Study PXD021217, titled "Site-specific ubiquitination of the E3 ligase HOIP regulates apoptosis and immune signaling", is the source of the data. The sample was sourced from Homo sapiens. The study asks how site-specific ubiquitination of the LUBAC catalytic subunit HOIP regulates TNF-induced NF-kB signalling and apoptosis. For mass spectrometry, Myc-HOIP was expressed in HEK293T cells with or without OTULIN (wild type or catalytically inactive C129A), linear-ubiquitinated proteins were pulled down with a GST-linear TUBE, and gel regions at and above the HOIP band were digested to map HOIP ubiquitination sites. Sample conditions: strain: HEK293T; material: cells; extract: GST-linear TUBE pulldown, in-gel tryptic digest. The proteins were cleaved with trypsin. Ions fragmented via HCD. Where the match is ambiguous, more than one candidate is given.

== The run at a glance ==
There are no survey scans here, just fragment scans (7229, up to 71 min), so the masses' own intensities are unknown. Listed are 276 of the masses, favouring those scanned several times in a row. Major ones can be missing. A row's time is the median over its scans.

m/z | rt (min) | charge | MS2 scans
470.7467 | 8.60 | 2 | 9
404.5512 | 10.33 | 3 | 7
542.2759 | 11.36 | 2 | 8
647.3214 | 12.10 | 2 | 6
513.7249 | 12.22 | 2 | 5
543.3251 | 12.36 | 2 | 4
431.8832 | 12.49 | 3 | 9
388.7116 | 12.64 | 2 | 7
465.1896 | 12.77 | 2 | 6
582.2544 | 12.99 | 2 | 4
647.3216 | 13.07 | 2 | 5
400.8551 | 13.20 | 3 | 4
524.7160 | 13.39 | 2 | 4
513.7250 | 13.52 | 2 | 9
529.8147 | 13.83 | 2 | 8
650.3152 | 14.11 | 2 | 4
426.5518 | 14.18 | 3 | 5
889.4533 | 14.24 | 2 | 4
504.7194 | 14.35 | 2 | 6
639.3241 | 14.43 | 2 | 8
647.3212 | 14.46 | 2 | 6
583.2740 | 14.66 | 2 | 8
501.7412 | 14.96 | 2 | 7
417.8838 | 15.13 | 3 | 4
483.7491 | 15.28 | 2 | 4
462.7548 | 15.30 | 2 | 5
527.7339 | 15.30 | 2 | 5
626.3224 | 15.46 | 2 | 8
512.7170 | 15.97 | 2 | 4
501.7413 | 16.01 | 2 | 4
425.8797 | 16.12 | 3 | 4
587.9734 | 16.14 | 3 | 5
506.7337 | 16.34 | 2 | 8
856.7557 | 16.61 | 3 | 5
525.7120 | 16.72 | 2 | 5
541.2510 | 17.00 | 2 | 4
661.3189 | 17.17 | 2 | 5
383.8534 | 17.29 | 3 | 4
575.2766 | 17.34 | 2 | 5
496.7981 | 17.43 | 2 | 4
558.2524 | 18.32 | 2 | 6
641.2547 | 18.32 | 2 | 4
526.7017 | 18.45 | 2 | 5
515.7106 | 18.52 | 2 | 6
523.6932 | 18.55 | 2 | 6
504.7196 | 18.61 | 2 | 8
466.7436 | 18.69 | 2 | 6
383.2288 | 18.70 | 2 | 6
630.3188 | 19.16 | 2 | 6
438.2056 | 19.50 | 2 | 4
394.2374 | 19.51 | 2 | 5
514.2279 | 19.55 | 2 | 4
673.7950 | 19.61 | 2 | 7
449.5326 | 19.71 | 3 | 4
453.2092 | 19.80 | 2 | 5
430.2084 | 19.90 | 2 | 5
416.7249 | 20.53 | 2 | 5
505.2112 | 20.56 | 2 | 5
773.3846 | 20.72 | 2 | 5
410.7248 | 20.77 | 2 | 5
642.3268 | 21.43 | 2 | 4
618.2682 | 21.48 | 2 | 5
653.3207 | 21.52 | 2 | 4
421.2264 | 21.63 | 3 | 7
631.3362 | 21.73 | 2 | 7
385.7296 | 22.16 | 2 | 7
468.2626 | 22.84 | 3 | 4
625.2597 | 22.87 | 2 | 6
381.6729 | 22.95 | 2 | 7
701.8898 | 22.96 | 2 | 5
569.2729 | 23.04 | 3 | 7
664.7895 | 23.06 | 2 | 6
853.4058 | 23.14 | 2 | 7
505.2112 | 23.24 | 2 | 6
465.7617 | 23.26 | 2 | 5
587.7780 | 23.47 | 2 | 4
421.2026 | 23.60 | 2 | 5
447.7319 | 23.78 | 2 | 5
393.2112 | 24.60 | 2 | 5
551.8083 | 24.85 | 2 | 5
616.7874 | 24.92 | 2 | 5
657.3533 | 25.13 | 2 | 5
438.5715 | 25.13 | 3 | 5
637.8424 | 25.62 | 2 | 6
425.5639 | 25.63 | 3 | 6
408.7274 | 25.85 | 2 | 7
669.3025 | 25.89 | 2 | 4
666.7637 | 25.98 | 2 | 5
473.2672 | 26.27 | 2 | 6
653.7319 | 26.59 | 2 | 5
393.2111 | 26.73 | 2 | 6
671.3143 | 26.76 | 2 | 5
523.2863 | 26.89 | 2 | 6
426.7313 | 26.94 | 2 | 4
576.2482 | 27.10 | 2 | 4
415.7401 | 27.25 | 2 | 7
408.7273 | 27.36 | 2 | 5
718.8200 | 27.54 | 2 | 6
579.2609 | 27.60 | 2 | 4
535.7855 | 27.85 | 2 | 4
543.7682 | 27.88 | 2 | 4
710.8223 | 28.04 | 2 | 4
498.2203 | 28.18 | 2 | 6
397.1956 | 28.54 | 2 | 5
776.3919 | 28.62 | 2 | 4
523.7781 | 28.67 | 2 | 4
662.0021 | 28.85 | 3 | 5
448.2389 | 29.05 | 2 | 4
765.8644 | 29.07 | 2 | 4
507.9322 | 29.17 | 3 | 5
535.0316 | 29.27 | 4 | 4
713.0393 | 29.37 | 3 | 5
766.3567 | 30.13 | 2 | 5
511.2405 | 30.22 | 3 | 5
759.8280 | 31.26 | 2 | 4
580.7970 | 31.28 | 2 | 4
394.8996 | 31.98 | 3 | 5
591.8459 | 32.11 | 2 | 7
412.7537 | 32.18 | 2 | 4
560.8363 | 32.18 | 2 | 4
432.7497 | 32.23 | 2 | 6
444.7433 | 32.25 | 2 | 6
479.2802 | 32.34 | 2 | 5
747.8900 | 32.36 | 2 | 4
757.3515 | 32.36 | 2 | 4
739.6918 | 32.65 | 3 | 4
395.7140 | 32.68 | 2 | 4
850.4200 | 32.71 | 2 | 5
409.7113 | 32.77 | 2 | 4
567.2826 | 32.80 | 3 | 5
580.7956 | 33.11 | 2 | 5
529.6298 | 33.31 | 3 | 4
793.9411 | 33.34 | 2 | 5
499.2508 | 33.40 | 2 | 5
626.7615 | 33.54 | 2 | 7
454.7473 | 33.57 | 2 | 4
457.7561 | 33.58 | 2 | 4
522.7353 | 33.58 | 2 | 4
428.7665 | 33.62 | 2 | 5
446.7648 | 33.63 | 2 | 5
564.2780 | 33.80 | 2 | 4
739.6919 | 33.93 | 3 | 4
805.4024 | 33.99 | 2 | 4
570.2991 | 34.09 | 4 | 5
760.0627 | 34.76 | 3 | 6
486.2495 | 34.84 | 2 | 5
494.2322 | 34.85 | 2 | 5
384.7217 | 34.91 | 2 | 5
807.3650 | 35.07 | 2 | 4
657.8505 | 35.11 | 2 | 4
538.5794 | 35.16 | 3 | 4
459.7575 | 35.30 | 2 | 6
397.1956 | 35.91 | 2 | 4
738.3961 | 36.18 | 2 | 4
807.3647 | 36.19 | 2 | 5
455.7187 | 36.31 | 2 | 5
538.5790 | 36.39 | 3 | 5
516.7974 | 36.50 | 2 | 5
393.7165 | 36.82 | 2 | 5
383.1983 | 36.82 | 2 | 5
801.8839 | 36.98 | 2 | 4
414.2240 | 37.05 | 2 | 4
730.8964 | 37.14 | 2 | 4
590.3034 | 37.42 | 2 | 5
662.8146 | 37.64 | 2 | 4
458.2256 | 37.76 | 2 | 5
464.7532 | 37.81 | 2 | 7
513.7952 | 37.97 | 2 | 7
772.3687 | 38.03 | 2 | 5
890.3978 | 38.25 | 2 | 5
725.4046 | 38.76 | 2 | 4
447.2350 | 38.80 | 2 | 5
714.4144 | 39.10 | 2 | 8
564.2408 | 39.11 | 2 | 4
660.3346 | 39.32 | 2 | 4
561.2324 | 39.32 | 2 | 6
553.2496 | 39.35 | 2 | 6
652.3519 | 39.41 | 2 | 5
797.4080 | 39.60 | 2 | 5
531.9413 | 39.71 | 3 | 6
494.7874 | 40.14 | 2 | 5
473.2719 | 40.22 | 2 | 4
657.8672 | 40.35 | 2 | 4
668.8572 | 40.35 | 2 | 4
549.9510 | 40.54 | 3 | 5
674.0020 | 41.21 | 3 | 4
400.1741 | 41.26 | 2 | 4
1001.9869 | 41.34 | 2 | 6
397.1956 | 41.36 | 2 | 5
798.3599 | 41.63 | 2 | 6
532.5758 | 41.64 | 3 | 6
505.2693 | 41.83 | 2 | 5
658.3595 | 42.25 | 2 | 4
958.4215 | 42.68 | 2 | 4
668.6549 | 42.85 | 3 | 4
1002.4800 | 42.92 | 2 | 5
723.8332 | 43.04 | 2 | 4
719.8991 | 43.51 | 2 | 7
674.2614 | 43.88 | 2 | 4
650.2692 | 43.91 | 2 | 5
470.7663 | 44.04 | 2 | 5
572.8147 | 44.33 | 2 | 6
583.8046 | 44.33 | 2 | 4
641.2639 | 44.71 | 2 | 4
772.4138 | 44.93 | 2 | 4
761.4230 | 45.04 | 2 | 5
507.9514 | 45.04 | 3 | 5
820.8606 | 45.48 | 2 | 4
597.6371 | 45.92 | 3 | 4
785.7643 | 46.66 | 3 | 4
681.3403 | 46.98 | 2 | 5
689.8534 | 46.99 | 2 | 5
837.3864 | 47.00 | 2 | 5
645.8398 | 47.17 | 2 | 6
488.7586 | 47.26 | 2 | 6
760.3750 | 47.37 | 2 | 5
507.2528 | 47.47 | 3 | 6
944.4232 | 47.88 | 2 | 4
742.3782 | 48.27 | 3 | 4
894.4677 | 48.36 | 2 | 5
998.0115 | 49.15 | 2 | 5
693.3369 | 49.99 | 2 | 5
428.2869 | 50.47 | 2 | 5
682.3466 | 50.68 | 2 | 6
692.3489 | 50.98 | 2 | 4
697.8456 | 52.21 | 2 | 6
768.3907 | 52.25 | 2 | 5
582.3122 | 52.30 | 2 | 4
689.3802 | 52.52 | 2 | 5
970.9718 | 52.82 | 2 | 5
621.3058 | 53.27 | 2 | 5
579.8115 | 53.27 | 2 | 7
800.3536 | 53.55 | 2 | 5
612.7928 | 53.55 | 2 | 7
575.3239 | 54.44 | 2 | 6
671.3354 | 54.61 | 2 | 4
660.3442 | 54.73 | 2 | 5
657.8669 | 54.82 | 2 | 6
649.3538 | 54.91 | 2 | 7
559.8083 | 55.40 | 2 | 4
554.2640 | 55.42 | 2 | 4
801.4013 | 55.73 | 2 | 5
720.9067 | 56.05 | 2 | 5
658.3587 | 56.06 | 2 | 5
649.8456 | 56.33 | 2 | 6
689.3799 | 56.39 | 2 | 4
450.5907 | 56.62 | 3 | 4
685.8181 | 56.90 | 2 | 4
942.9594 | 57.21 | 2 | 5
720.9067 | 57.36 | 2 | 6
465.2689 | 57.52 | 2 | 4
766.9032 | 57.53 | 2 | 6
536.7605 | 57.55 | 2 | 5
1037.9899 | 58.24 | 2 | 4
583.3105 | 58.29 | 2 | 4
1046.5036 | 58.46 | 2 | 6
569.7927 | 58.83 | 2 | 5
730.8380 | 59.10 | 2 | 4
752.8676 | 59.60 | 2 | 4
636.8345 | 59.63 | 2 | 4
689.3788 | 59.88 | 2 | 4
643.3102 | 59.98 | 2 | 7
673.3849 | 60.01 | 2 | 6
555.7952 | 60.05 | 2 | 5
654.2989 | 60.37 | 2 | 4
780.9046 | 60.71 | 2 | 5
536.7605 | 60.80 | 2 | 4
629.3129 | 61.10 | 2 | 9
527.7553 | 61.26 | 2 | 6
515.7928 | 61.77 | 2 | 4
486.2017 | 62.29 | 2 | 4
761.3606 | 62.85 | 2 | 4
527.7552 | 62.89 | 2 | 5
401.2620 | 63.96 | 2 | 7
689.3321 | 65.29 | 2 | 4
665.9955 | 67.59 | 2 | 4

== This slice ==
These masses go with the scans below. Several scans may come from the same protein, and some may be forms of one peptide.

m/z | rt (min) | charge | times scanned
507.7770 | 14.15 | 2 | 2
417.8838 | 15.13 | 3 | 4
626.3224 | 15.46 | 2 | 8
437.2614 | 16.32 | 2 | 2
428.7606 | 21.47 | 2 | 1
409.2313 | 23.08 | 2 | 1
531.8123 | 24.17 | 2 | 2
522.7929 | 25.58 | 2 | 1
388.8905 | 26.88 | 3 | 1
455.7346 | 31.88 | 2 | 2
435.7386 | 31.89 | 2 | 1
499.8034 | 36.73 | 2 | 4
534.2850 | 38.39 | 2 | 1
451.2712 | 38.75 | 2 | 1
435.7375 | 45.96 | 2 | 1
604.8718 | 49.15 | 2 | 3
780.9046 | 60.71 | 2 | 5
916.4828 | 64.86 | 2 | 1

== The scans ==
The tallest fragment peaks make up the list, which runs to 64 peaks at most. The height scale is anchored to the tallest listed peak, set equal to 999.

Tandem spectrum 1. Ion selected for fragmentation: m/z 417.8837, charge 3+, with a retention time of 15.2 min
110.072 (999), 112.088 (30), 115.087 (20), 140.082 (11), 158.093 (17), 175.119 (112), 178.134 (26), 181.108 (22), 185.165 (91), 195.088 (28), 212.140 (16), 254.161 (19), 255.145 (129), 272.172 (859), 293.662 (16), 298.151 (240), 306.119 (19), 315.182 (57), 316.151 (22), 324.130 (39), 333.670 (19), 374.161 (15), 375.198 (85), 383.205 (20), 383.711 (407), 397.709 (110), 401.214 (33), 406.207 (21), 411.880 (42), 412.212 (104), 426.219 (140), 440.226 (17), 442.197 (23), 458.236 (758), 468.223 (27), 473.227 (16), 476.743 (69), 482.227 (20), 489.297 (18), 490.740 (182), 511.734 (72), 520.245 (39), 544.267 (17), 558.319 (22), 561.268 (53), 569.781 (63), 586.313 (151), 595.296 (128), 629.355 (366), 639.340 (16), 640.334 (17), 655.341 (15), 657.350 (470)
Peak annotations: 175.12 y1 +R; 272.17 y2 +P; 401.21 y3 +E; 458.24 y4 +G; 595.30 y5 +H; 298.15 y5 2+; 333.67 y6 2+ +A; 442.20 y8 2+ +CN; 520.25 y9 2+ +R; 569.78 y10 2+ +V; 586.31 b5; 293.66 b5 2+; 657.35 b6 +A; 397.71 b7 2+ +H; 426.22 b8 2+ +G; 490.74 b9 2+ +E; 158.09 y1-NH3; 254.16 y2-H2O; 255.15 y2-NH3; 383.21 y3-H2O; 440.23 y4-H2O; 511.73 y9-NH3 2+; 561.27 y10-NH3 2+; 639.34 b6-H2O; 482.23 b9-NH3 2+; 185.17 a2; 558.32 a5; 629.36 a6; 411.88 precursor-H2O 3+; 412.21 precursor-NH3 3+; 195.09 internal HG; 306.12 internal HGE-H2O; 324.13 internal HGE; 374.16 internal RCN; 473.23 internal VRCN; 110.07 imm. H; 112.09 imm. R-NH3
First choice: LVRCNAHGEPR [90%]

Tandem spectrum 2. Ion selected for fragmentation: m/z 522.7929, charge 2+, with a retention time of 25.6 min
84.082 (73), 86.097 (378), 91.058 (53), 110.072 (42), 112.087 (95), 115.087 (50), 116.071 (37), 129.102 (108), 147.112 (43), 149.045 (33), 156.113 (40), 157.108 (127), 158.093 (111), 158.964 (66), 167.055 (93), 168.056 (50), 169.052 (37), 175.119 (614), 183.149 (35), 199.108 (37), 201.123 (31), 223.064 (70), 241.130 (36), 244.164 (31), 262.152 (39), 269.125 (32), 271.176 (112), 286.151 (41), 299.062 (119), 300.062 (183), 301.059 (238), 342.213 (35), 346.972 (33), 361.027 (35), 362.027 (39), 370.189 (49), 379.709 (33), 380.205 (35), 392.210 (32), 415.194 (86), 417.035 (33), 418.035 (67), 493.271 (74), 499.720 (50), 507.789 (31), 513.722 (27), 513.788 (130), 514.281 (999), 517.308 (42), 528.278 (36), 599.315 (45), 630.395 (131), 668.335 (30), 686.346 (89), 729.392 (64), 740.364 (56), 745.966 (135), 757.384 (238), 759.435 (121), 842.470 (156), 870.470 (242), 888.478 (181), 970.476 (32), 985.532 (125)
Peak annotations: 175.12 y1 +R; 517.31 y5; 630.40 y6 +L; 759.44 y7 +E; 888.48 y8 +E; 286.15 b2 +RE; 415.19 b3 +E; 528.28 b4 +L; 599.32 b5 +A; 686.35 b6 +S; 757.38 b7 +A; 870.47 b8 +L; 157.11 y1-H2O; 158.09 y1-NH3; 271.18 y2-NH3; 342.21 y3-NH3; 269.13 b2-NH3; 668.34 b6-H2O; 740.36 b7-NH3; 370.19 b7-H2O 2+; 729.39 a7; 842.47 a8; 513.79 precursor-H2O 2+; 514.28 precursor-NH3 2+; 86.10 imm. L/I; 112.09 imm. R-NH3
First choice: REELASALR [99%]

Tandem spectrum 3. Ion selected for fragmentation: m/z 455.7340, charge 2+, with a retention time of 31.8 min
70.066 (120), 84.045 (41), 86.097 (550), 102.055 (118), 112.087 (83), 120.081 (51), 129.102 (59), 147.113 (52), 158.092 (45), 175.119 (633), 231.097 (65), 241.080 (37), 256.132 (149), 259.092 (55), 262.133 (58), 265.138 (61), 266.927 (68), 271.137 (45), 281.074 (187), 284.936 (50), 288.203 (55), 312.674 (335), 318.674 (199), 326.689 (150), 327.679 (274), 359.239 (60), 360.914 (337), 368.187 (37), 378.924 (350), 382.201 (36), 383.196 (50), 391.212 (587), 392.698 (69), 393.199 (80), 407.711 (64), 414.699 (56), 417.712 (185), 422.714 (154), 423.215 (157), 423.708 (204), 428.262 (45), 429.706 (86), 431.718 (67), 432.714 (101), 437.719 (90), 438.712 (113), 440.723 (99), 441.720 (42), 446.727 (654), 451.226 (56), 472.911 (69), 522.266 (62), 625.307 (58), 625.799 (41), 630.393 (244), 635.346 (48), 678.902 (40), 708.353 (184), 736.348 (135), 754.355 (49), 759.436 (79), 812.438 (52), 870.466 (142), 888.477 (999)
Relative to scan 2, this peptide measures about 134.12 Da lighter. Recurring here: that scan's y1, y6 and y7. Shifted by that mass: that scan's b3 to 281.07 (b2 here), b8 to 736.35 (b7 here).
Peak annotations: 175.12 y1 +R; 288.20 y2 +L; 359.24 y3 +A; 630.39 y6 +LAS; 759.44 y7 +E; 281.07 b2 +E(+21.98)E; 736.35 b7; 158.09 y1-NH3; 428.26 y4-H2O; 708.35 a7; 446.73 precursor-H2O 2+; 84.05 imm. E-H2O; 86.10 imm. L/I; 102.06 imm. E; 112.09 imm. R-NH3
First choice: EELASALR and a sodium ion in place of a proton (+21.982 Da), position not fixed by the fragments [90%]

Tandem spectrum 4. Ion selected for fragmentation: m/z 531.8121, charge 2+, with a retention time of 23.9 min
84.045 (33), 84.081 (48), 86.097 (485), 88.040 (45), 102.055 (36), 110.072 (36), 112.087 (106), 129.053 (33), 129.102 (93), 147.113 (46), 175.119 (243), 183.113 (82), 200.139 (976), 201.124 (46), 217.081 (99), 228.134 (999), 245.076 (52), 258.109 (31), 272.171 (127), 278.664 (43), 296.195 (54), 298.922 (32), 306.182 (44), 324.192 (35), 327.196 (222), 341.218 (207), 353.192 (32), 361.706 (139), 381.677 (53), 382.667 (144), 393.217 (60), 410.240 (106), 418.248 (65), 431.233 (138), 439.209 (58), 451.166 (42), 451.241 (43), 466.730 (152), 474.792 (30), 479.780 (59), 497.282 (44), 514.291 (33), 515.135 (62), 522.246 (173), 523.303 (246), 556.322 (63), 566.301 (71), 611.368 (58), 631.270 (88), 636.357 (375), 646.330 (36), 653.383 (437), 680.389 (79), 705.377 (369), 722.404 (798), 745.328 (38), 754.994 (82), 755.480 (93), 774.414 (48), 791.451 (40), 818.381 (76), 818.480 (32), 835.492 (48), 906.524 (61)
Peak annotations: 175.12 y1 +R; 272.17 y2 +P; 653.38 y5 +PQR; 327.20 y5 2+; 722.40 y6 +S(-18.01); 361.71 y6 2+; 835.49 y7 +L; 418.25 y7 2+; 474.79 y8 2+ +L; 228.13 b2 +NL; 341.22 b3 +L; 410.24 b4 +S(-18.01); 791.45 b7 +PQR; 636.36 y5-NH3; 705.38 y6-NH3; 353.19 y6-NH3 2+; 324.19 b3-NH3; 393.22 b4-NH3; 200.14 a2; 523.30 precursor-NH3 2+; 183.11 internal LS(-18.01); 296.20 internal LLS(-18.01); 451.24 internal S(-18.01)PQR; 84.05 imm. Q-NH3; 86.10 imm. L/I; 112.09 imm. R-NH3
First choice: NLLS(-18.01)PQRPR [90%]

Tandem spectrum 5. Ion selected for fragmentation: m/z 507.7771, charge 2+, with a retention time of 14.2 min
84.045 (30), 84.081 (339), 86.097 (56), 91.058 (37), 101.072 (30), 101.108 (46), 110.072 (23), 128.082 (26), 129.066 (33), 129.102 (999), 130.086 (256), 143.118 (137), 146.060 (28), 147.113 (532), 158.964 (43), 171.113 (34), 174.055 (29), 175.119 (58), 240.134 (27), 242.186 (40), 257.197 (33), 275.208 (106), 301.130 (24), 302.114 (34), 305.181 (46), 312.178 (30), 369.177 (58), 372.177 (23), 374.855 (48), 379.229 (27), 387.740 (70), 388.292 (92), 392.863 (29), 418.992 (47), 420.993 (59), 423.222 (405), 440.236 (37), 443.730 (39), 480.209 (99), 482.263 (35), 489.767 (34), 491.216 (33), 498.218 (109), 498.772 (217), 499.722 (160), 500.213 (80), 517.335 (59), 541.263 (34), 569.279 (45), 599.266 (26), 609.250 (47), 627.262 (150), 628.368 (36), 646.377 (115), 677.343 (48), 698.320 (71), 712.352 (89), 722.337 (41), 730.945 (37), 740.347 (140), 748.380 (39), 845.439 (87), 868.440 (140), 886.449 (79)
Peak annotations: 147.11 y1 +K; 275.21 y2 +K; 388.29 y3 +L; 517.34 y4 +E; 646.38 y5 +E; 886.45 y7 +E(-18.01)E; 443.73 y7 2+; 240.13 b2 +KE(-18.01); 369.18 b3 +E; 498.22 b4 +E; 627.26 b5 +E; 740.35 b6 +L; 868.44 b7 +K; 129.10 y1-H2O; 130.09 y1-NH3; 257.20 y2-H2O; 628.37 y5-H2O; 480.21 b4-H2O; 609.25 b5-H2O; 722.34 b6-H2O; 101.11 a1; 599.27 a5; 712.35 a6; 498.77 precursor-H2O 2+; 242.19 internal LK; 372.18 internal EEL; 84.05 imm. E-H2O; 84.08 imm. K-NH3; 86.10 imm. L/I
First choice: KE(-18.01)EEELKK [55%]; KEE(-18.01)EELKK [35%]
Localization is not certain.

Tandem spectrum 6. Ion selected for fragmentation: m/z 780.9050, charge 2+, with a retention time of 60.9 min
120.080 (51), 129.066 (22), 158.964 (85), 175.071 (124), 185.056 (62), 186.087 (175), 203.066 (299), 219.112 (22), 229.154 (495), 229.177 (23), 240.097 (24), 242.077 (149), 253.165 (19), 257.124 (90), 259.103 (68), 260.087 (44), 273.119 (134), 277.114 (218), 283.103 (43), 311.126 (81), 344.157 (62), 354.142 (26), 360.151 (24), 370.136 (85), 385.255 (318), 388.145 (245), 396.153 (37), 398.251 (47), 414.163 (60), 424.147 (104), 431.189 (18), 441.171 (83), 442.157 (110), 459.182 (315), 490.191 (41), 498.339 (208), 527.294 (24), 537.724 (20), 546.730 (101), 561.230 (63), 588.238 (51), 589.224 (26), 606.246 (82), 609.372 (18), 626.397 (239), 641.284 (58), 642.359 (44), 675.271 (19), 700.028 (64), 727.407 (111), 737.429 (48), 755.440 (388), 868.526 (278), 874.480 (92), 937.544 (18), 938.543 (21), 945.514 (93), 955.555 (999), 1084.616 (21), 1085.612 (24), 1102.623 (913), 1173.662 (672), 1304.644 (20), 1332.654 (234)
Peak annotations: 229.15 y2 +PL; 385.26 y3 +R; 498.34 y4 +L; 626.40 y5 +Q; 755.44 y6 +E; 868.53 y7 +L; 955.56 y8 +S; 1102.62 y9 +F; 1173.66 y10 +A; 203.07 b2 +DS; 260.09 b3 +G; 388.15 b4 +Q; 459.18 b5 +A; 606.25 b6 +F; 1332.65 b12; 609.37 y5-NH3; 737.43 y6-H2O; 937.54 y8-H2O; 1084.62 y9-H2O; 642.36 y11-H2O 2+; 185.06 b2-H2O; 242.08 b3-H2O; 370.14 b4-H2O; 441.17 b5-H2O; 442.16 b5-NH3; 588.24 b6-H2O; 589.22 b6-NH3; 675.27 b7-H2O; 175.07 a2; 360.15 a4; 431.19 a5; 186.09 internal GQ; 219.11 internal AF; 257.12 internal GQA; 273.12 internal SGQ; 344.16 internal SGQA; 398.25 internal QLR; 527.29 internal EQLR; 120.08 imm. F; 938.54 y8-H2O iso1; 1085.61 y9-H2O iso1
First choice: DSGQAFSLEQLRPL [99%]

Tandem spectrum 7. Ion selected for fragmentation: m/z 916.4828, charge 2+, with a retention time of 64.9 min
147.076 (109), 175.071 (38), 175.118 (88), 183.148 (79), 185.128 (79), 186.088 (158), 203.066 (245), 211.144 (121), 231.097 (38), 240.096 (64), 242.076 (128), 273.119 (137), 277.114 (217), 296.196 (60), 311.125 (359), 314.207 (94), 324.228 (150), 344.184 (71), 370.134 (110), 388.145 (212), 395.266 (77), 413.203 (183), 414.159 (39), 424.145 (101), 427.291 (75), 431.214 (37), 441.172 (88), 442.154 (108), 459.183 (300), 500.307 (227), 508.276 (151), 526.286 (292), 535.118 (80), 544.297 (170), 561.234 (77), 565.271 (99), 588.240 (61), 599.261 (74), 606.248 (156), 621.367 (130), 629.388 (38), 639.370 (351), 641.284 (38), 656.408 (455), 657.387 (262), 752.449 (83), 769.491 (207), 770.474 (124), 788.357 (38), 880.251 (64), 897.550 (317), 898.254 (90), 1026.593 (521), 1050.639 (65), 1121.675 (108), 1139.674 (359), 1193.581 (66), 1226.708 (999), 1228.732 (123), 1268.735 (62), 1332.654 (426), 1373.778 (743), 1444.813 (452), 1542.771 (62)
Against scan 6, the neutral mass is about 271.16 Da heavier. Recurring here: scan 6's b2, b4, b5, b6 and b12. Shifted by that mass: scan 6's y2 to 500.31 (y5 here), y3 to 656.41 (y6 here), y4 to 769.49 (y7 here), y5 to 897.55 (y8 here), y6 to 1026.59 (y9 here).
Peak annotations: 500.31 y5; 656.41 y6 +R; 769.49 y7 +L; 897.55 y8 +Q; 1026.59 y9 +E; 1139.67 y10 +L; 1226.71 y11 +S; 1373.78 y12 +F; 1444.81 y13 +A; 203.07 b2 +DS; 388.15 b4 +GQ; 459.18 b5 +A; 606.25 b6 +F; 1332.65 b12; 1121.68 y10-H2O; 242.08 b3-H2O; 370.13 b4-H2O; 441.17 b5-H2O; 442.15 b5-NH3; 588.24 b6-H2O; 788.36 b8-H2O; 175.07 a2; 183.15 internal PL-CO; 185.13 internal LA; 186.09 internal GQ; 211.14 internal PL; 273.12 internal SGQ; 324.23 internal PLL; 395.27 internal PLLA
First choice: DSGQAFSLEQLRPLLAS [99%]

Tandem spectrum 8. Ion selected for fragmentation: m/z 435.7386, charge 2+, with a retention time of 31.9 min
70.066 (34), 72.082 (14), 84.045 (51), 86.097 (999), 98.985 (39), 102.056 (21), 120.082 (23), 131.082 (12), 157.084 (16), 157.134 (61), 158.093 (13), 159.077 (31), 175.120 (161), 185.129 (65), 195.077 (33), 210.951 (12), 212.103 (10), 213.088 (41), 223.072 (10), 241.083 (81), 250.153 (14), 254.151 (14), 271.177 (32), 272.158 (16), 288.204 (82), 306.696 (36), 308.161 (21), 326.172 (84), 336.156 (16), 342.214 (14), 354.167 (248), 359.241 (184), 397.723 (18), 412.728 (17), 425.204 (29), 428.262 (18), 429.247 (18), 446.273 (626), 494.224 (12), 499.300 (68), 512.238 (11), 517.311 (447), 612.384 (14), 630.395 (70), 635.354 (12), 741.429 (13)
Against scan 3, this peptide measures about 39.99 Da lighter. Recurring here: scan 3's y1, y2, y3 and y6. Shifted by that mass: that scan's b2 to 241.08.
Peak annotations: 175.12 y1 +R; 288.20 y2 +L; 359.24 y3 +A; 446.27 y4 +S; 517.31 y5 +A; 630.40 y6 +L; 741.43 y7 +E(-18.01); 241.08 b2 +EE(-18.01); 354.17 b3 +L; 425.20 b4 +A; 512.24 b5 +S; 158.09 y1-NH3; 271.18 y2-NH3; 342.21 y3-NH3; 428.26 y4-H2O; 429.25 y4-NH3; 499.30 y5-H2O; 250.15 y5-H2O 2+; 612.38 y6-H2O; 306.70 y6-H2O 2+; 223.07 b2-H2O; 336.16 b3-H2O; 494.22 b5-H2O; 102.06 a1; 213.09 a2; 326.17 a3; 131.08 internal AS-CO; 157.13 internal LA-CO; 159.08 internal AS; 185.13 internal LA; 84.05 imm. E-H2O; 86.10 imm. L/I
First choice: EE(-18.01)LASALR [55%]; E(-18.01)ELASALR [35%]
Localization is not certain.

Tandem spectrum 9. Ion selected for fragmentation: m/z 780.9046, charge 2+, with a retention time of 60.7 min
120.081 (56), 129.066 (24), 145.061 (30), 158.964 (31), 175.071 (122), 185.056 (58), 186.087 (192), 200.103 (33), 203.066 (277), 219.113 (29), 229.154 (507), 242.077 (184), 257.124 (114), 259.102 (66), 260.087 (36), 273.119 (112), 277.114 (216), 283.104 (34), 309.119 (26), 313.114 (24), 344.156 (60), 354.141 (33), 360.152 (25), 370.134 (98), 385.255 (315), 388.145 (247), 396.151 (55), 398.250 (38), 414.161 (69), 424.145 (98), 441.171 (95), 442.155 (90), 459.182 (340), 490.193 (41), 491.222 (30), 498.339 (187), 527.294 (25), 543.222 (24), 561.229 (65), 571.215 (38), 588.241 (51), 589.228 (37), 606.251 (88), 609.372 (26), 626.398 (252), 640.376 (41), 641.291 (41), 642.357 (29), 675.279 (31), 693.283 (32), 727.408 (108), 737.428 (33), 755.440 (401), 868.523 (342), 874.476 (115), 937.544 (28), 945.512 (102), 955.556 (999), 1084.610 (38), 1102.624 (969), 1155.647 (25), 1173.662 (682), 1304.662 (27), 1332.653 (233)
Same precursor as scan 6 and at about the same time. The peaks in common include scan 6's y3, y4, y5, y6, y7, y8, y9 and y10.
Peak annotations: 229.15 y2 +PL; 385.26 y3 +R; 498.34 y4 +L; 626.40 y5 +Q; 755.44 y6 +E; 868.52 y7 +L; 955.56 y8 +S; 1102.62 y9 +F; 1173.66 y10 +A; 203.07 b2 +DS; 260.09 b3 +G; 388.15 b4 +Q; 459.18 b5 +A; 606.25 b6 +F; 693.28 b7 +S; 1332.65 b12; 609.37 y5-NH3; 737.43 y6-H2O; 937.54 y8-H2O; 1084.61 y9-H2O; 1155.65 y10-H2O; 642.36 y11-H2O 2+; 185.06 b2-H2O; 242.08 b3-H2O; 370.13 b4-H2O; 441.17 b5-H2O; 442.16 b5-NH3; 588.24 b6-H2O; 589.23 b6-NH3; 675.28 b7-H2O; 175.07 a2; 360.15 a4; 1304.66 a12; 145.06 internal SG; 186.09 internal GQ; 200.10 internal QA; 219.11 internal AF; 257.12 internal GQA; 273.12 internal SGQ; 344.16 internal SGQA; 398.25 internal QLR; 527.29 internal EQLR; 120.08 imm. F
First choice: DSGQAFSLEQLRPL [99%]

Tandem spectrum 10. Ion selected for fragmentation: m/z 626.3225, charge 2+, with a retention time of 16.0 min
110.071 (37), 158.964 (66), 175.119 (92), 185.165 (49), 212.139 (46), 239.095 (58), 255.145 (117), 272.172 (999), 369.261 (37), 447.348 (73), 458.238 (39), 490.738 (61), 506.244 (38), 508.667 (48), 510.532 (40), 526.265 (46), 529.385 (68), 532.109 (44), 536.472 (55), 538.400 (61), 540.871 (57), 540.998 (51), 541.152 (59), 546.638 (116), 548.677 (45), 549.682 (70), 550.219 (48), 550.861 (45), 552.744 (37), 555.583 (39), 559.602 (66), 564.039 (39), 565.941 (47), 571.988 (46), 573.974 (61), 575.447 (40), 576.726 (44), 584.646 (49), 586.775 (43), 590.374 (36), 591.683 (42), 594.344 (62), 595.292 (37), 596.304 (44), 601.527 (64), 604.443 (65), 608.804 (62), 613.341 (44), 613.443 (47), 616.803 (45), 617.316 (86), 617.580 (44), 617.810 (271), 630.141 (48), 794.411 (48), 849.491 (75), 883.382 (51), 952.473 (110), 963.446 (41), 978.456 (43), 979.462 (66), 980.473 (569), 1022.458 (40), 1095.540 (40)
The same neutral mass as scan 1, in a different charge state. Shared peaks include that scan's b9 2+, y1, y2, y4 and y5.
Peak annotations: 175.12 y1 +R; 272.17 y2 +P; 458.24 y4 +GE; 595.29 y5 +H; 883.38 y8 +CNA; 369.26 b3 +LVR; 794.41 b7; 980.47 b9 +GE; 490.74 b9 2+; 255.15 y2-NH3; 1022.46 y9-NH3; 963.45 b9-NH3; 185.17 a2; 952.47 a9; 617.32 precursor-H2O 2+; 617.81 precursor-NH3 2+; 110.07 imm. H
First choice: LVRCNAHGEPR [65%]; something else [35%]

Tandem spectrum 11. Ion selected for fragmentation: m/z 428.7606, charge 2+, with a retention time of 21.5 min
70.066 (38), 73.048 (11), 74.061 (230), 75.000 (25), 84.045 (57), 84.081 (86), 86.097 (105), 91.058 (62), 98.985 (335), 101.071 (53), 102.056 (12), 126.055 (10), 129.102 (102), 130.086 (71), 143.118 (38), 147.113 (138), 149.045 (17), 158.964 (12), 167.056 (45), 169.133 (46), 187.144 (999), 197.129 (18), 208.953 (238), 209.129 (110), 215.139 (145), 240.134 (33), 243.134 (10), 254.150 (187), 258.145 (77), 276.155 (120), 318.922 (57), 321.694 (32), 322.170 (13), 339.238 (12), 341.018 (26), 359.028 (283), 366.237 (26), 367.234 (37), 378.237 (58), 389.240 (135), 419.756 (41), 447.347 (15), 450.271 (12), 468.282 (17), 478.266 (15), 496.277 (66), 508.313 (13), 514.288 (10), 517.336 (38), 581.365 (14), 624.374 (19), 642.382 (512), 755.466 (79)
Peak annotations: 147.11 y1 +K; 276.16 y2 +E; 389.24 y3 +L; 642.38 y6 +IS(-18.01)A; 321.69 y6 2+; 215.14 b2 +LT; 468.28 b5 +IS(-18.01)A; 581.37 b6 +L; 129.10 y1-H2O; 130.09 y1-NH3; 258.15 y2-H2O; 624.37 y6-H2O; 197.13 b2-H2O; 450.27 b5-H2O; 187.14 a2; 419.76 precursor-H2O 2+; 243.13 internal LE; 254.15 internal IS(-18.01)A; 367.23 internal IS(-18.01)AL; 74.06 imm. T; 84.05 imm. E-H2O; 84.08 imm. K-NH3; 86.10 imm. L/I; 102.06 imm. E
First choice: LTIS(-18.01)ALEK [80%]; TLIS(-18.01)ALEK [10%]; something else [10%]
These differ by one swap of neighbours.

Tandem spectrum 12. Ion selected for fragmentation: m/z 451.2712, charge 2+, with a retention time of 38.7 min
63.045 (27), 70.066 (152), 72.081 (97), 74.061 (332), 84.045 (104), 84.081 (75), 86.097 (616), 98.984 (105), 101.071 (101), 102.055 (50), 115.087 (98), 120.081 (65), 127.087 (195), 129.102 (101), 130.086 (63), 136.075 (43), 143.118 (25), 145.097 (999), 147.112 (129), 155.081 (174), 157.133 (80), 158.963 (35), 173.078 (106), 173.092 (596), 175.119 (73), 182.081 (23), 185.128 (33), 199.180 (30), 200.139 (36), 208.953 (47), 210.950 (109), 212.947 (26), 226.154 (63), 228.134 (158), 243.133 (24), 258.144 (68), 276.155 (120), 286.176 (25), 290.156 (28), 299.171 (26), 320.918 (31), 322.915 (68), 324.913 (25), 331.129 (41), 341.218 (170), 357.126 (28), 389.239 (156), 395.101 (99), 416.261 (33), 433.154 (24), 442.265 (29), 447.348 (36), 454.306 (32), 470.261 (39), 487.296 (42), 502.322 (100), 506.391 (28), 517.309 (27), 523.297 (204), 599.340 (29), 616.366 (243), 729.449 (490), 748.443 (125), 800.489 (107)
Peak annotations: 147.11 y1 +K; 276.16 y2 +E; 389.24 y3 +L; 502.32 y4 +I; 616.37 y5 +N; 729.45 y6 +L; 800.49 y7 +A; 173.09 b2 +TA; 286.18 b3 +L; 129.10 y1-H2O; 130.09 y1-NH3; 258.14 y2-H2O; 599.34 y5-NH3; 155.08 b2-H2O; 74.06 a1; 145.10 a2; 442.27 precursor-H2O 2+; 157.13 internal AL-CO; 185.13 internal AL; 200.14 internal LN-CO; 228.13 internal LN; 243.13 internal LE; 299.17 internal ALN; 341.22 internal LNI; 470.26 internal NILE; 84.05 imm. E-H2O; 84.08 imm. K-NH3; 86.10 imm. L/I; 102.06 imm. E
First choice: TALNILEK [99%]

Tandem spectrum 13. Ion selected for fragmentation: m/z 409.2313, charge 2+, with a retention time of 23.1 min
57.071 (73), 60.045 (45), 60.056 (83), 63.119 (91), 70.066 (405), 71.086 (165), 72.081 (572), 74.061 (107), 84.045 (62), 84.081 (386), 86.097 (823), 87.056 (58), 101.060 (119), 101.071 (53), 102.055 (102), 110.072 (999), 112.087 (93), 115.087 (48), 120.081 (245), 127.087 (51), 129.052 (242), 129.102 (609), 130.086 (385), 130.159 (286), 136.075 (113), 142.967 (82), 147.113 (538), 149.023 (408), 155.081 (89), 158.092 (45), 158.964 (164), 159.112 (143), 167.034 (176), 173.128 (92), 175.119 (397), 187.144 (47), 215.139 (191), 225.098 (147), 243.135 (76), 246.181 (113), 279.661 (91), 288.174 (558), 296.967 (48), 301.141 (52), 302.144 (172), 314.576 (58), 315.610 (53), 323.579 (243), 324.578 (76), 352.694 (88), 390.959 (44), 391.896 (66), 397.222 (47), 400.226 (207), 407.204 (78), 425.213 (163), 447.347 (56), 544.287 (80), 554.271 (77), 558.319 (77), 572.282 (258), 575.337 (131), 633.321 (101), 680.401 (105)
Peak annotations: 147.11 y1 +K; 246.18 y2 +V; 680.40 y6; 225.10 b2 +HS; 425.21 b4 +SL; 572.28 b5 +F; 129.10 y1-H2O; 130.09 y1-NH3; 407.20 b4-H2O; 554.27 b5-H2O; 544.29 a5; 400.23 precursor-H2O 2+; 60.05 imm. S; 72.08 imm. V; 84.08 imm. K-NH3; 86.10 imm. L/I; 110.07 imm. H; 120.08 imm. F
First choice: HSSLFVK [98%]

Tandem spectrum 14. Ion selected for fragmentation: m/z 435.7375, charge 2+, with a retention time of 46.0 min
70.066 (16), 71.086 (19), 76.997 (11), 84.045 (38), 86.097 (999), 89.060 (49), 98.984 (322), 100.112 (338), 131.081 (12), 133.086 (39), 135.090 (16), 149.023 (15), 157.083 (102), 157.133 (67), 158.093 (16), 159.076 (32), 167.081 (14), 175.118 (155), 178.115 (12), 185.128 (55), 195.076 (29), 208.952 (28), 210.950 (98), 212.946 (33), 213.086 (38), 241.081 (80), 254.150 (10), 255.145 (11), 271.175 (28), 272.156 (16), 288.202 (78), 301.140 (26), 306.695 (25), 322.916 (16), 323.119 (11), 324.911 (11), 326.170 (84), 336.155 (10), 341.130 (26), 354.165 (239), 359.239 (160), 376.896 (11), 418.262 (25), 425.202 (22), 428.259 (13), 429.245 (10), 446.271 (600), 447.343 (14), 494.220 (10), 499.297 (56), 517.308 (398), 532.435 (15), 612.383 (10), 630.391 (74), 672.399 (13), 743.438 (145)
Peak annotations: 175.12 y1 +R; 288.20 y2 +L; 359.24 y3 +A; 446.27 y4 +S; 517.31 y5 +A; 630.39 y6 +L; 241.08 b2 +EE(-18.01); 354.17 b3 +L; 425.20 b4 +A; 158.09 y1-NH3; 271.18 y2-NH3; 428.26 y4-H2O; 429.25 y4-NH3; 499.30 y5-H2O; 612.38 y6-H2O; 306.70 y6-H2O 2+; 336.16 b3-H2O; 494.22 b5-H2O; 213.09 a2; 326.17 a3; 131.08 internal AS-CO; 157.13 internal LA-CO; 159.08 internal AS; 185.13 internal LA; 84.05 imm. E-H2O; 86.10 imm. L/I
First choice: EE(-18.01)LASALR [45%]; E(-18.01)ELASALR [45%]
Localization is not certain.

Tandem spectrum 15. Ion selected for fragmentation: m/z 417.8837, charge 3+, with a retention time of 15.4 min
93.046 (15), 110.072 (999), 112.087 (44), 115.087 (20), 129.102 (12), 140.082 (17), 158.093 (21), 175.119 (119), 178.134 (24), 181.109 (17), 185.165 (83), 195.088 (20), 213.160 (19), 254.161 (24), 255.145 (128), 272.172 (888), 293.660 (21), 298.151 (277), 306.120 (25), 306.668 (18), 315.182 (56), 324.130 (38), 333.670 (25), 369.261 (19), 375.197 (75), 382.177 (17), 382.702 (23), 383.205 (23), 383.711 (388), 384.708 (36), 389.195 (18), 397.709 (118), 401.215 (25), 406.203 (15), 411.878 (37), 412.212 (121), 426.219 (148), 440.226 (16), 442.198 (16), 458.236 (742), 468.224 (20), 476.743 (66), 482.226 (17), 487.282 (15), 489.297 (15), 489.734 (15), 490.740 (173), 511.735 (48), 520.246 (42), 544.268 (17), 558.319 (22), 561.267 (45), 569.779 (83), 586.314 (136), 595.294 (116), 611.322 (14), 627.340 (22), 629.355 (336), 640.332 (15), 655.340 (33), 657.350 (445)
The same precursor as scan 1 and at about the same time. Shared peaks include that scan's y3, y4, y5, y5 2+, y6 2+, y8 2+, y9 2+ and y10 2+.
Peak annotations: 175.12 y1 +R; 272.17 y2 +P; 401.22 y3 +E; 458.24 y4 +G; 595.29 y5 +H; 298.15 y5 2+; 333.67 y6 2+ +A; 442.20 y8 2+ +CN; 520.25 y9 2+ +R; 569.78 y10 2+ +V; 213.16 b2 +LV; 369.26 b3 +R; 586.31 b5 +CN; 293.66 b5 2+; 657.35 b6 +A; 397.71 b7 2+ +H; 426.22 b8 2+ +G; 490.74 b9 2+ +E; 158.09 y1-NH3; 254.16 y2-H2O; 255.15 y2-NH3; 383.21 y3-H2O; 440.23 y4-H2O; 382.18 y7-NH3 2+; 511.74 y9-NH3 2+; 561.27 y10-NH3 2+; 389.20 b7-NH3 2+; 482.23 b9-NH3 2+; 185.17 a2; 558.32 a5; 629.36 a6; 411.88 precursor-H2O 3+; 412.21 precursor-NH3 3+; 195.09 internal HG; 306.12 internal HGE-H2O; 324.13 internal HGE; 110.07 imm. H; 112.09 imm. R-NH3
First choice: LVRCNAHGEPR [90%]

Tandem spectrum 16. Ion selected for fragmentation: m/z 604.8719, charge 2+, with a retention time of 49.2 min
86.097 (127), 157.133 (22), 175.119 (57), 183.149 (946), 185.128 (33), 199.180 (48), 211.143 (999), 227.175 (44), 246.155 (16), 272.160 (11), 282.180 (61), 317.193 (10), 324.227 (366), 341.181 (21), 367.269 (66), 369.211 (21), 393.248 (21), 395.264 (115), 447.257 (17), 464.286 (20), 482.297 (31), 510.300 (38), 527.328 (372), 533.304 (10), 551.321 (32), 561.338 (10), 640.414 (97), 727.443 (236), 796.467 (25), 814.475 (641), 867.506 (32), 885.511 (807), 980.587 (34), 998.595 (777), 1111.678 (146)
Peak annotations: 175.12 y1 +R; 246.16 y2 +A; 317.19 y3 +A; 527.33 y5 +PL; 640.41 y6 +L; 727.44 y7 +S; 814.48 y8 +S; 885.51 y9 +A; 998.60 y10 +L; 1111.68 y11 +L; 211.14 b2 +PL; 324.23 b3 +L; 395.26 b4 +A; 482.30 b5 +S; 510.30 y5-NH3; 796.47 y8-H2O; 867.51 y9-H2O; 980.59 y10-H2O; 464.29 b5-H2O; 551.32 b6-H2O; 183.15 a2; 367.27 a4; 157.13 internal LA-CO; 185.13 internal LA; 199.18 internal LL-CO; 227.18 internal LL; 272.16 internal LAS; 282.18 internal PLA; 86.10 imm. L/I
First choice: PLLASSLPLAAR [99%]

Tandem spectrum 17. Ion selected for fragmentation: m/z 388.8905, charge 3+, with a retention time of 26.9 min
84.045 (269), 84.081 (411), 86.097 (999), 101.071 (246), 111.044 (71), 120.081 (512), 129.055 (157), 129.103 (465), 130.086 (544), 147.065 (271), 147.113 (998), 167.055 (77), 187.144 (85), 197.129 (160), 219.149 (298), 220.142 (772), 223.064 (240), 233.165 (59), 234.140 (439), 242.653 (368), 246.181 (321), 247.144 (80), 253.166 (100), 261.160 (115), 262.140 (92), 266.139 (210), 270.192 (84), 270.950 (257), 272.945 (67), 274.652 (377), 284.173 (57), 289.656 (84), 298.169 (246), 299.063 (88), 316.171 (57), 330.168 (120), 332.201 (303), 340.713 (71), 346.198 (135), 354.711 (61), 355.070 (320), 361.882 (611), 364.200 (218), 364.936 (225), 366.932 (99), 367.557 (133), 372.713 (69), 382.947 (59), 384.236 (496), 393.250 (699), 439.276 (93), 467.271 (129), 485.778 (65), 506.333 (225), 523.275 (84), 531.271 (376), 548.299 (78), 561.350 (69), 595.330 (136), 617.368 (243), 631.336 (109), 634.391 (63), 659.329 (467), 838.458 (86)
Peak annotations: 147.11 y1 +K; 246.18 y2 +V; 393.25 y3 +F; 197.13 y3 2+; 506.33 y4 +I; 634.39 y5 +Q; 270.19 b2 +LR; 384.24 b4 +GG; 531.27 b5 +M(+15.99); 266.14 b5 2+; 659.33 b6 +Q; 330.17 b6 2+; 129.10 y1-H2O; 130.09 y1-NH3; 617.37 y5-NH3; 253.17 b2-NH3; 467.27 b5-CH4SO; 595.33 b6-CH4SO; 631.34 a6; 367.56 precursor-CH4SO 3+; 219.15 internal FV-CO; 233.17 internal IF-CO; 247.14 internal FV; 261.16 internal IF; 84.05 imm. Q-NH3; 84.08 imm. K-NH3; 86.10 imm. L/I; 101.07 imm. Q; 120.08 imm. F
First choice: LRGGM(+15.99)QIFVK [99%]

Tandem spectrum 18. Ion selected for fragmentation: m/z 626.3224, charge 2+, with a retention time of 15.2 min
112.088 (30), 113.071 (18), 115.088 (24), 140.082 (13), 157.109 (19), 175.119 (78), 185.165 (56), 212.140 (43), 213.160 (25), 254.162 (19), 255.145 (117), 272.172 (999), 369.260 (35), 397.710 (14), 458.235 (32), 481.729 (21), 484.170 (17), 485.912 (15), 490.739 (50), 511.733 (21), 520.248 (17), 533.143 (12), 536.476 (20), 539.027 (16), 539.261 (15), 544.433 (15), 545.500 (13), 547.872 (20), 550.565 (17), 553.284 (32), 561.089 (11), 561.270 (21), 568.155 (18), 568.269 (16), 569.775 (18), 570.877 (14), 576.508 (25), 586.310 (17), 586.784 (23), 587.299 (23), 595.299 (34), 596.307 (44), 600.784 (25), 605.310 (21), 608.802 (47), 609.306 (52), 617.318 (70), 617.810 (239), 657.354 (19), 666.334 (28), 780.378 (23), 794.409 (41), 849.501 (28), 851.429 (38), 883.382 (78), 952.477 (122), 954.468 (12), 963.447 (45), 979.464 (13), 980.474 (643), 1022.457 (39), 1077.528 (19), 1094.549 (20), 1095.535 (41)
The same neutral mass as scan 1, in a different charge state and at about the same time. Shared peaks include scan 1's b7 2+, b9 2+, y1, y2, y4, y5, y9 2+ and y10 2+.
Peak annotations: 175.12 y1 +R; 272.17 y2 +P; 458.24 y4 +GE; 595.30 y5 +H; 666.33 y6 +A; 780.38 y7 +N; 883.38 y8 +C; 520.25 y9 2+ +R; 569.78 y10 2+ +V; 213.16 b2 +LV; 369.26 b3 +R; 586.31 b5 +CN; 657.35 b6 +A; 794.41 b7 +H; 397.71 b7 2+; 851.43 b8 +G; 980.47 b9 +E; 490.74 b9 2+; 1077.53 b10 +P; 539.26 b10 2+; 157.11 y1-H2O; 254.16 y2-H2O; 255.15 y2-NH3; 1022.46 y9-NH3; 511.73 y9-NH3 2+; 561.27 y10-NH3 2+; 963.45 b9-NH3; 481.73 b9-H2O 2+; 185.17 a2; 952.48 a9; 617.32 precursor-H2O 2+; 617.81 precursor-NH3 2+; 112.09 imm. R-NH3
First choice: LVRCNAHGEPR [90%]

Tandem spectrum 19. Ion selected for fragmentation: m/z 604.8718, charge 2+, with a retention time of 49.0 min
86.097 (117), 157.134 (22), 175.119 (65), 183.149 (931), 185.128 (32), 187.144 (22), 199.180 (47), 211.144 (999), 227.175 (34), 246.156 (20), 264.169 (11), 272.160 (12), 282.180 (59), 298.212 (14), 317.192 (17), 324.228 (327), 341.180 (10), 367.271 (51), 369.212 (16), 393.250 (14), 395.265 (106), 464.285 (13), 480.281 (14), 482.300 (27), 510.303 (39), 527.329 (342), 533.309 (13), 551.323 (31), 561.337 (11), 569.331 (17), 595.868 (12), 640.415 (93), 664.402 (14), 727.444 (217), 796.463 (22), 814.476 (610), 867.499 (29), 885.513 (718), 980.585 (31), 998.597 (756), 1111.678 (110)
The same precursor as scan 16 and at about the same time. The peaks in common include scan 16's y3, y5, y6, y7, y8, y9, y10 and y11.
Peak annotations: 175.12 y1 +R; 246.16 y2 +A; 317.19 y3 +A; 527.33 y5 +PL; 640.42 y6 +L; 727.44 y7 +S; 814.48 y8 +S; 885.51 y9 +A; 998.60 y10 +L; 1111.68 y11 +L; 211.14 b2 +PL; 324.23 b3 +L; 395.27 b4 +A; 482.30 b5 +S; 569.33 b6 +S; 510.30 y5-NH3; 796.46 y8-H2O; 867.50 y9-H2O; 980.59 y10-H2O; 464.29 b5-H2O; 551.32 b6-H2O; 664.40 b7-H2O; 183.15 a2; 367.27 a4; 595.87 precursor-H2O 2+; 157.13 internal LA-CO; 185.13 internal LA; 199.18 internal LL-CO; 227.18 internal LL; 272.16 internal LAS; 282.18 internal PLA; 298.21 internal LLA; 86.10 imm. L/I
First choice: PLLASSLPLAAR [99%]

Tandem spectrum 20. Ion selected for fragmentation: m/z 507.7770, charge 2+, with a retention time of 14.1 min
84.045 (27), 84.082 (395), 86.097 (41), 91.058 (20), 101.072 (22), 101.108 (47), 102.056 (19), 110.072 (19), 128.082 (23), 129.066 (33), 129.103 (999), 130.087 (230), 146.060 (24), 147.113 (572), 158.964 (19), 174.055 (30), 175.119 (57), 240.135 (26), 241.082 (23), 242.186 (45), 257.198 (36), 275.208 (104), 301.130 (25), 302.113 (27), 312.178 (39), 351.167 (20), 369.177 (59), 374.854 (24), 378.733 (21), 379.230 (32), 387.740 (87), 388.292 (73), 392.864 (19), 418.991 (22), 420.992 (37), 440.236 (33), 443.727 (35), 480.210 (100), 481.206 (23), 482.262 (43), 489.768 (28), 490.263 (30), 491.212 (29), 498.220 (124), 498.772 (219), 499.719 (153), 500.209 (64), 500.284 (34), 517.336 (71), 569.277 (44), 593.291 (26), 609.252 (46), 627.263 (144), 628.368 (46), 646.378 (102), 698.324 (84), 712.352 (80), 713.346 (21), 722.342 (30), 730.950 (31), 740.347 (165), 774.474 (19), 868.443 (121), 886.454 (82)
Peak annotations: 147.11 y1 +K; 275.21 y2 +K; 388.29 y3 +L; 517.34 y4 +E; 646.38 y5 +E; 886.45 y7 +E(-18.01)E; 443.73 y7 2+; 240.14 b2 +KE(-18.01); 369.18 b3 +E; 498.22 b4 +E; 627.26 b5 +E; 740.35 b6 +L; 868.44 b7 +K; 129.10 y1-H2O; 130.09 y1-NH3; 257.20 y2-H2O; 628.37 y5-H2O; 351.17 b3-H2O; 480.21 b4-H2O; 609.25 b5-H2O; 722.34 b6-H2O; 101.11 a1; 712.35 a6; 498.77 precursor-H2O 2+; 241.08 internal E(-18.01)E; 242.19 internal LK; 84.05 imm. E-H2O; 84.08 imm. K-NH3; 86.10 imm. L/I; 102.06 imm. E
First choice: KE(-18.01)EEELKK [55%]; KEE(-18.01)EELKK [30%]
Localization is not certain.

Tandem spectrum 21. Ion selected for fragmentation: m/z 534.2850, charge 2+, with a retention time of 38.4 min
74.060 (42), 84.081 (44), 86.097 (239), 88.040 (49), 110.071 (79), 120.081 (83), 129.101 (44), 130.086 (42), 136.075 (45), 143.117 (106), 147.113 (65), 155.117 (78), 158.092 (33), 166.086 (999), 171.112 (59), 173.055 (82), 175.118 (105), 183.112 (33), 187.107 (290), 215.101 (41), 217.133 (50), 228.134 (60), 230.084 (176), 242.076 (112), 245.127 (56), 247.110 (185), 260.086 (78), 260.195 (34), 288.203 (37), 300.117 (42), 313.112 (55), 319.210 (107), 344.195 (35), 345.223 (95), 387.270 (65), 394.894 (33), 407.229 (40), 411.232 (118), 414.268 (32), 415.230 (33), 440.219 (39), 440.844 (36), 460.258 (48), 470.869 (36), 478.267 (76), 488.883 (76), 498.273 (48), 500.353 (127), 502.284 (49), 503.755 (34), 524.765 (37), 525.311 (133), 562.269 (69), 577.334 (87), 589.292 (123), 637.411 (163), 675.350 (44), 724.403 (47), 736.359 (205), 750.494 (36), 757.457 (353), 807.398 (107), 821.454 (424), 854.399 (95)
Peak annotations: 147.11 y1 +K; 260.20 y2 +I; 407.23 y3 +M(+15.99); 478.27 y4 +A; 577.33 y5 +V; 724.40 y6 +F; 821.45 y7 +P; 411.23 y7 2+; 247.11 b2 +VM(+15.99); 129.10 y1-H2O; 130.09 y1-NH3; 414.27 y4-CH4SO; 460.26 y4-H2O; 757.46 y7-CH4SO; 183.11 b2-CH4SO; 502.28 precursor-CH4SO 2+; 344.20 internal PFV; 415.23 internal PFVA; 562.27 internal PFVAM(+15.99); 675.35 internal PFVAM(+15.99)I; 84.08 imm. K-NH3; 86.10 imm. L/I; 120.08 imm. F
First choice: VM(+15.99)PFVAM(+15.99)IK [99%]

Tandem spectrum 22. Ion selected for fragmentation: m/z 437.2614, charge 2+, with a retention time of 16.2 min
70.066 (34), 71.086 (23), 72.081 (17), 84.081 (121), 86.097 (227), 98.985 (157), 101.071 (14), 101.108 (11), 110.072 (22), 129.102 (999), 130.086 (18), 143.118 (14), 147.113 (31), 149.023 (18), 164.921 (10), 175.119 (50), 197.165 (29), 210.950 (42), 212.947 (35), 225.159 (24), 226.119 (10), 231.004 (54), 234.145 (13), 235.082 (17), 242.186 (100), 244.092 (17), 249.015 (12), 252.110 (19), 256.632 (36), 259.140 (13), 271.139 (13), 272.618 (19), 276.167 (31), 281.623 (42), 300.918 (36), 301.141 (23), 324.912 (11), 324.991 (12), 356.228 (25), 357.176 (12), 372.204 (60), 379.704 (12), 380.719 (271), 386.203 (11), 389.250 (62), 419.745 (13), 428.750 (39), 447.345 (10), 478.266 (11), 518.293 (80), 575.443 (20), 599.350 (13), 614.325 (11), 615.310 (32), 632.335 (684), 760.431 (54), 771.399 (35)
Peak annotations: 175.12 y1 +R; 276.17 y2 +T; 389.25 y3 +I; 518.29 y4 +E; 632.34 y5 +N; 760.43 y6 +K; 380.72 y6 2+; 242.19 b2 +LK; 356.23 b3 +N; 259.14 y2-NH3; 614.33 y5-H2O; 615.31 y5-NH3; 372.20 y6-NH3 2+; 225.16 b2-NH3; 428.75 precursor-NH3 2+; 244.09 internal NE; 357.18 internal NEI; 84.08 imm. K-NH3; 86.10 imm. L/I; 101.11 imm. K
First choice: LKNEITR [99%]

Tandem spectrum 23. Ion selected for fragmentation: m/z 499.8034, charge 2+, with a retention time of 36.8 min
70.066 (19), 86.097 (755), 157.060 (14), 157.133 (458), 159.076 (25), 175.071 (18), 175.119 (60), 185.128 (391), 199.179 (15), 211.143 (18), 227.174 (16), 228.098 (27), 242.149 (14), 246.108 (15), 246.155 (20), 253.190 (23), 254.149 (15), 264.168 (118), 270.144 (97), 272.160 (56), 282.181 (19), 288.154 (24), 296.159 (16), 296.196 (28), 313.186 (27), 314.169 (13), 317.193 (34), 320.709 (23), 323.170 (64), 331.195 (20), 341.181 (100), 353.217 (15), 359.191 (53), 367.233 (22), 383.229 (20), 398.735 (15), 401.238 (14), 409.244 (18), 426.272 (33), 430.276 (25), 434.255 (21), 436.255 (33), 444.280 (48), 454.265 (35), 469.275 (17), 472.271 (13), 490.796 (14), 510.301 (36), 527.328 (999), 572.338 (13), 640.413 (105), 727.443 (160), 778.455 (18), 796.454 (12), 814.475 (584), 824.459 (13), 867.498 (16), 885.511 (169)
Relative to scan 19, the neutral mass is about 210.14 Da lighter. Shared peaks include scan 19's y1, y2, y3, y5, y6, y7, y8 and y9. Shifted by that mass: that scan's b4 to 185.13 (b2 here), b5 to 272.16 (b3 here), b6 to 359.19 (b4 here).
Peak annotations: 175.12 y1 +R; 246.16 y2 +A; 317.19 y3 +A; 430.28 y4 +L; 527.33 y5 +P; 264.17 y5 2+; 640.41 y6 +L; 320.71 y6 2+; 727.44 y7 +S; 814.48 y8 +S; 885.51 y9 +A; 185.13 b2 +LA; 272.16 b3 +S; 359.19 b4 +S; 472.27 b5 +L; 510.30 y5-NH3; 398.74 y8-H2O 2+; 867.50 y9-H2O; 434.26 y9-H2O 2+; 254.15 b3-H2O; 341.18 b4-H2O; 454.27 b5-H2O; 157.13 a2; 331.20 a4; 444.28 a5; 490.80 precursor-H2O 2+; 157.06 internal SS-H2O; 159.08 internal AS; 175.07 internal SS; 211.14 internal LP; 228.10 internal ASS-H2O; 246.11 internal ASS; 270.14 internal SSL-H2O; 282.18 internal PLA; 288.15 internal SSL; 353.22 internal PLAA; 70.07 imm. P; 86.10 imm. L/I
First choice: LASSLPLAAR [99%]

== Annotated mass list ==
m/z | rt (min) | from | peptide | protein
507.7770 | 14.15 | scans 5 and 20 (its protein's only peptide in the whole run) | KE(-18.01)EEELKK (site uncertain) | EEA1 (rests on one peptide)
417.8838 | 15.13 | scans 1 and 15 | LVRCNAHGEPR | RNF31
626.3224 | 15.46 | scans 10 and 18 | LVRCNAHGEPR | RNF31
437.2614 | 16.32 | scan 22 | LKNEITR | CAND1
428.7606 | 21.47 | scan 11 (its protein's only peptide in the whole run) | LTIS(-18.01)ALEK (uncertain) | OBSCN (or a close relative), if the peptide is right (rests on one peptide)
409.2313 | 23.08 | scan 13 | HSSLFVK | UBE3C
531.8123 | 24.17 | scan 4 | NLLS(-18.01)PQRPR | RNF31
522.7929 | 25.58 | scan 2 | REELASALR | RNF31
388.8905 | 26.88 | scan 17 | LRGGM(+15.99)QIFVK | UBC (or a close relative)
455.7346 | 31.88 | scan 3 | EELASALR plus a sodium ion in place of a proton (+21.982 Da), site not determined | RNF31
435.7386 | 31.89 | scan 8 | EE(-18.01)LASALR (site uncertain) | RNF31
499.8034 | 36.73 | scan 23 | LASSLPLAAR | RNF31
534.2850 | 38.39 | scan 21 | VM(+15.99)PFVAM(+15.99)IK | LARS1
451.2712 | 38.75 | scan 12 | TALNILEK | RNF31
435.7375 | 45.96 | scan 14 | EE(-18.01)LASALR (site uncertain) | RNF31
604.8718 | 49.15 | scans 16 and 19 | PLLASSLPLAAR | RNF31
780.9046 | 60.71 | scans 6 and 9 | DSGQAFSLEQLRPL | RNF31
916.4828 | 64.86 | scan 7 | DSGQAFSLEQLRPLLAS | RNF31

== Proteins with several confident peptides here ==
- Scans 1, 2, 3, 4, 6, 7, 8, 9, 12, 14, 15, 16, 18, 19 and 23: 9 peptides of E3 ubiquitin-protein ligase RNF31 (RNF31, Q96EP0). These scans cover residues 14-22, 24-47, 56-66, 74-81 and 85-93 of its 1072 residues. Scan 10 may belong here too.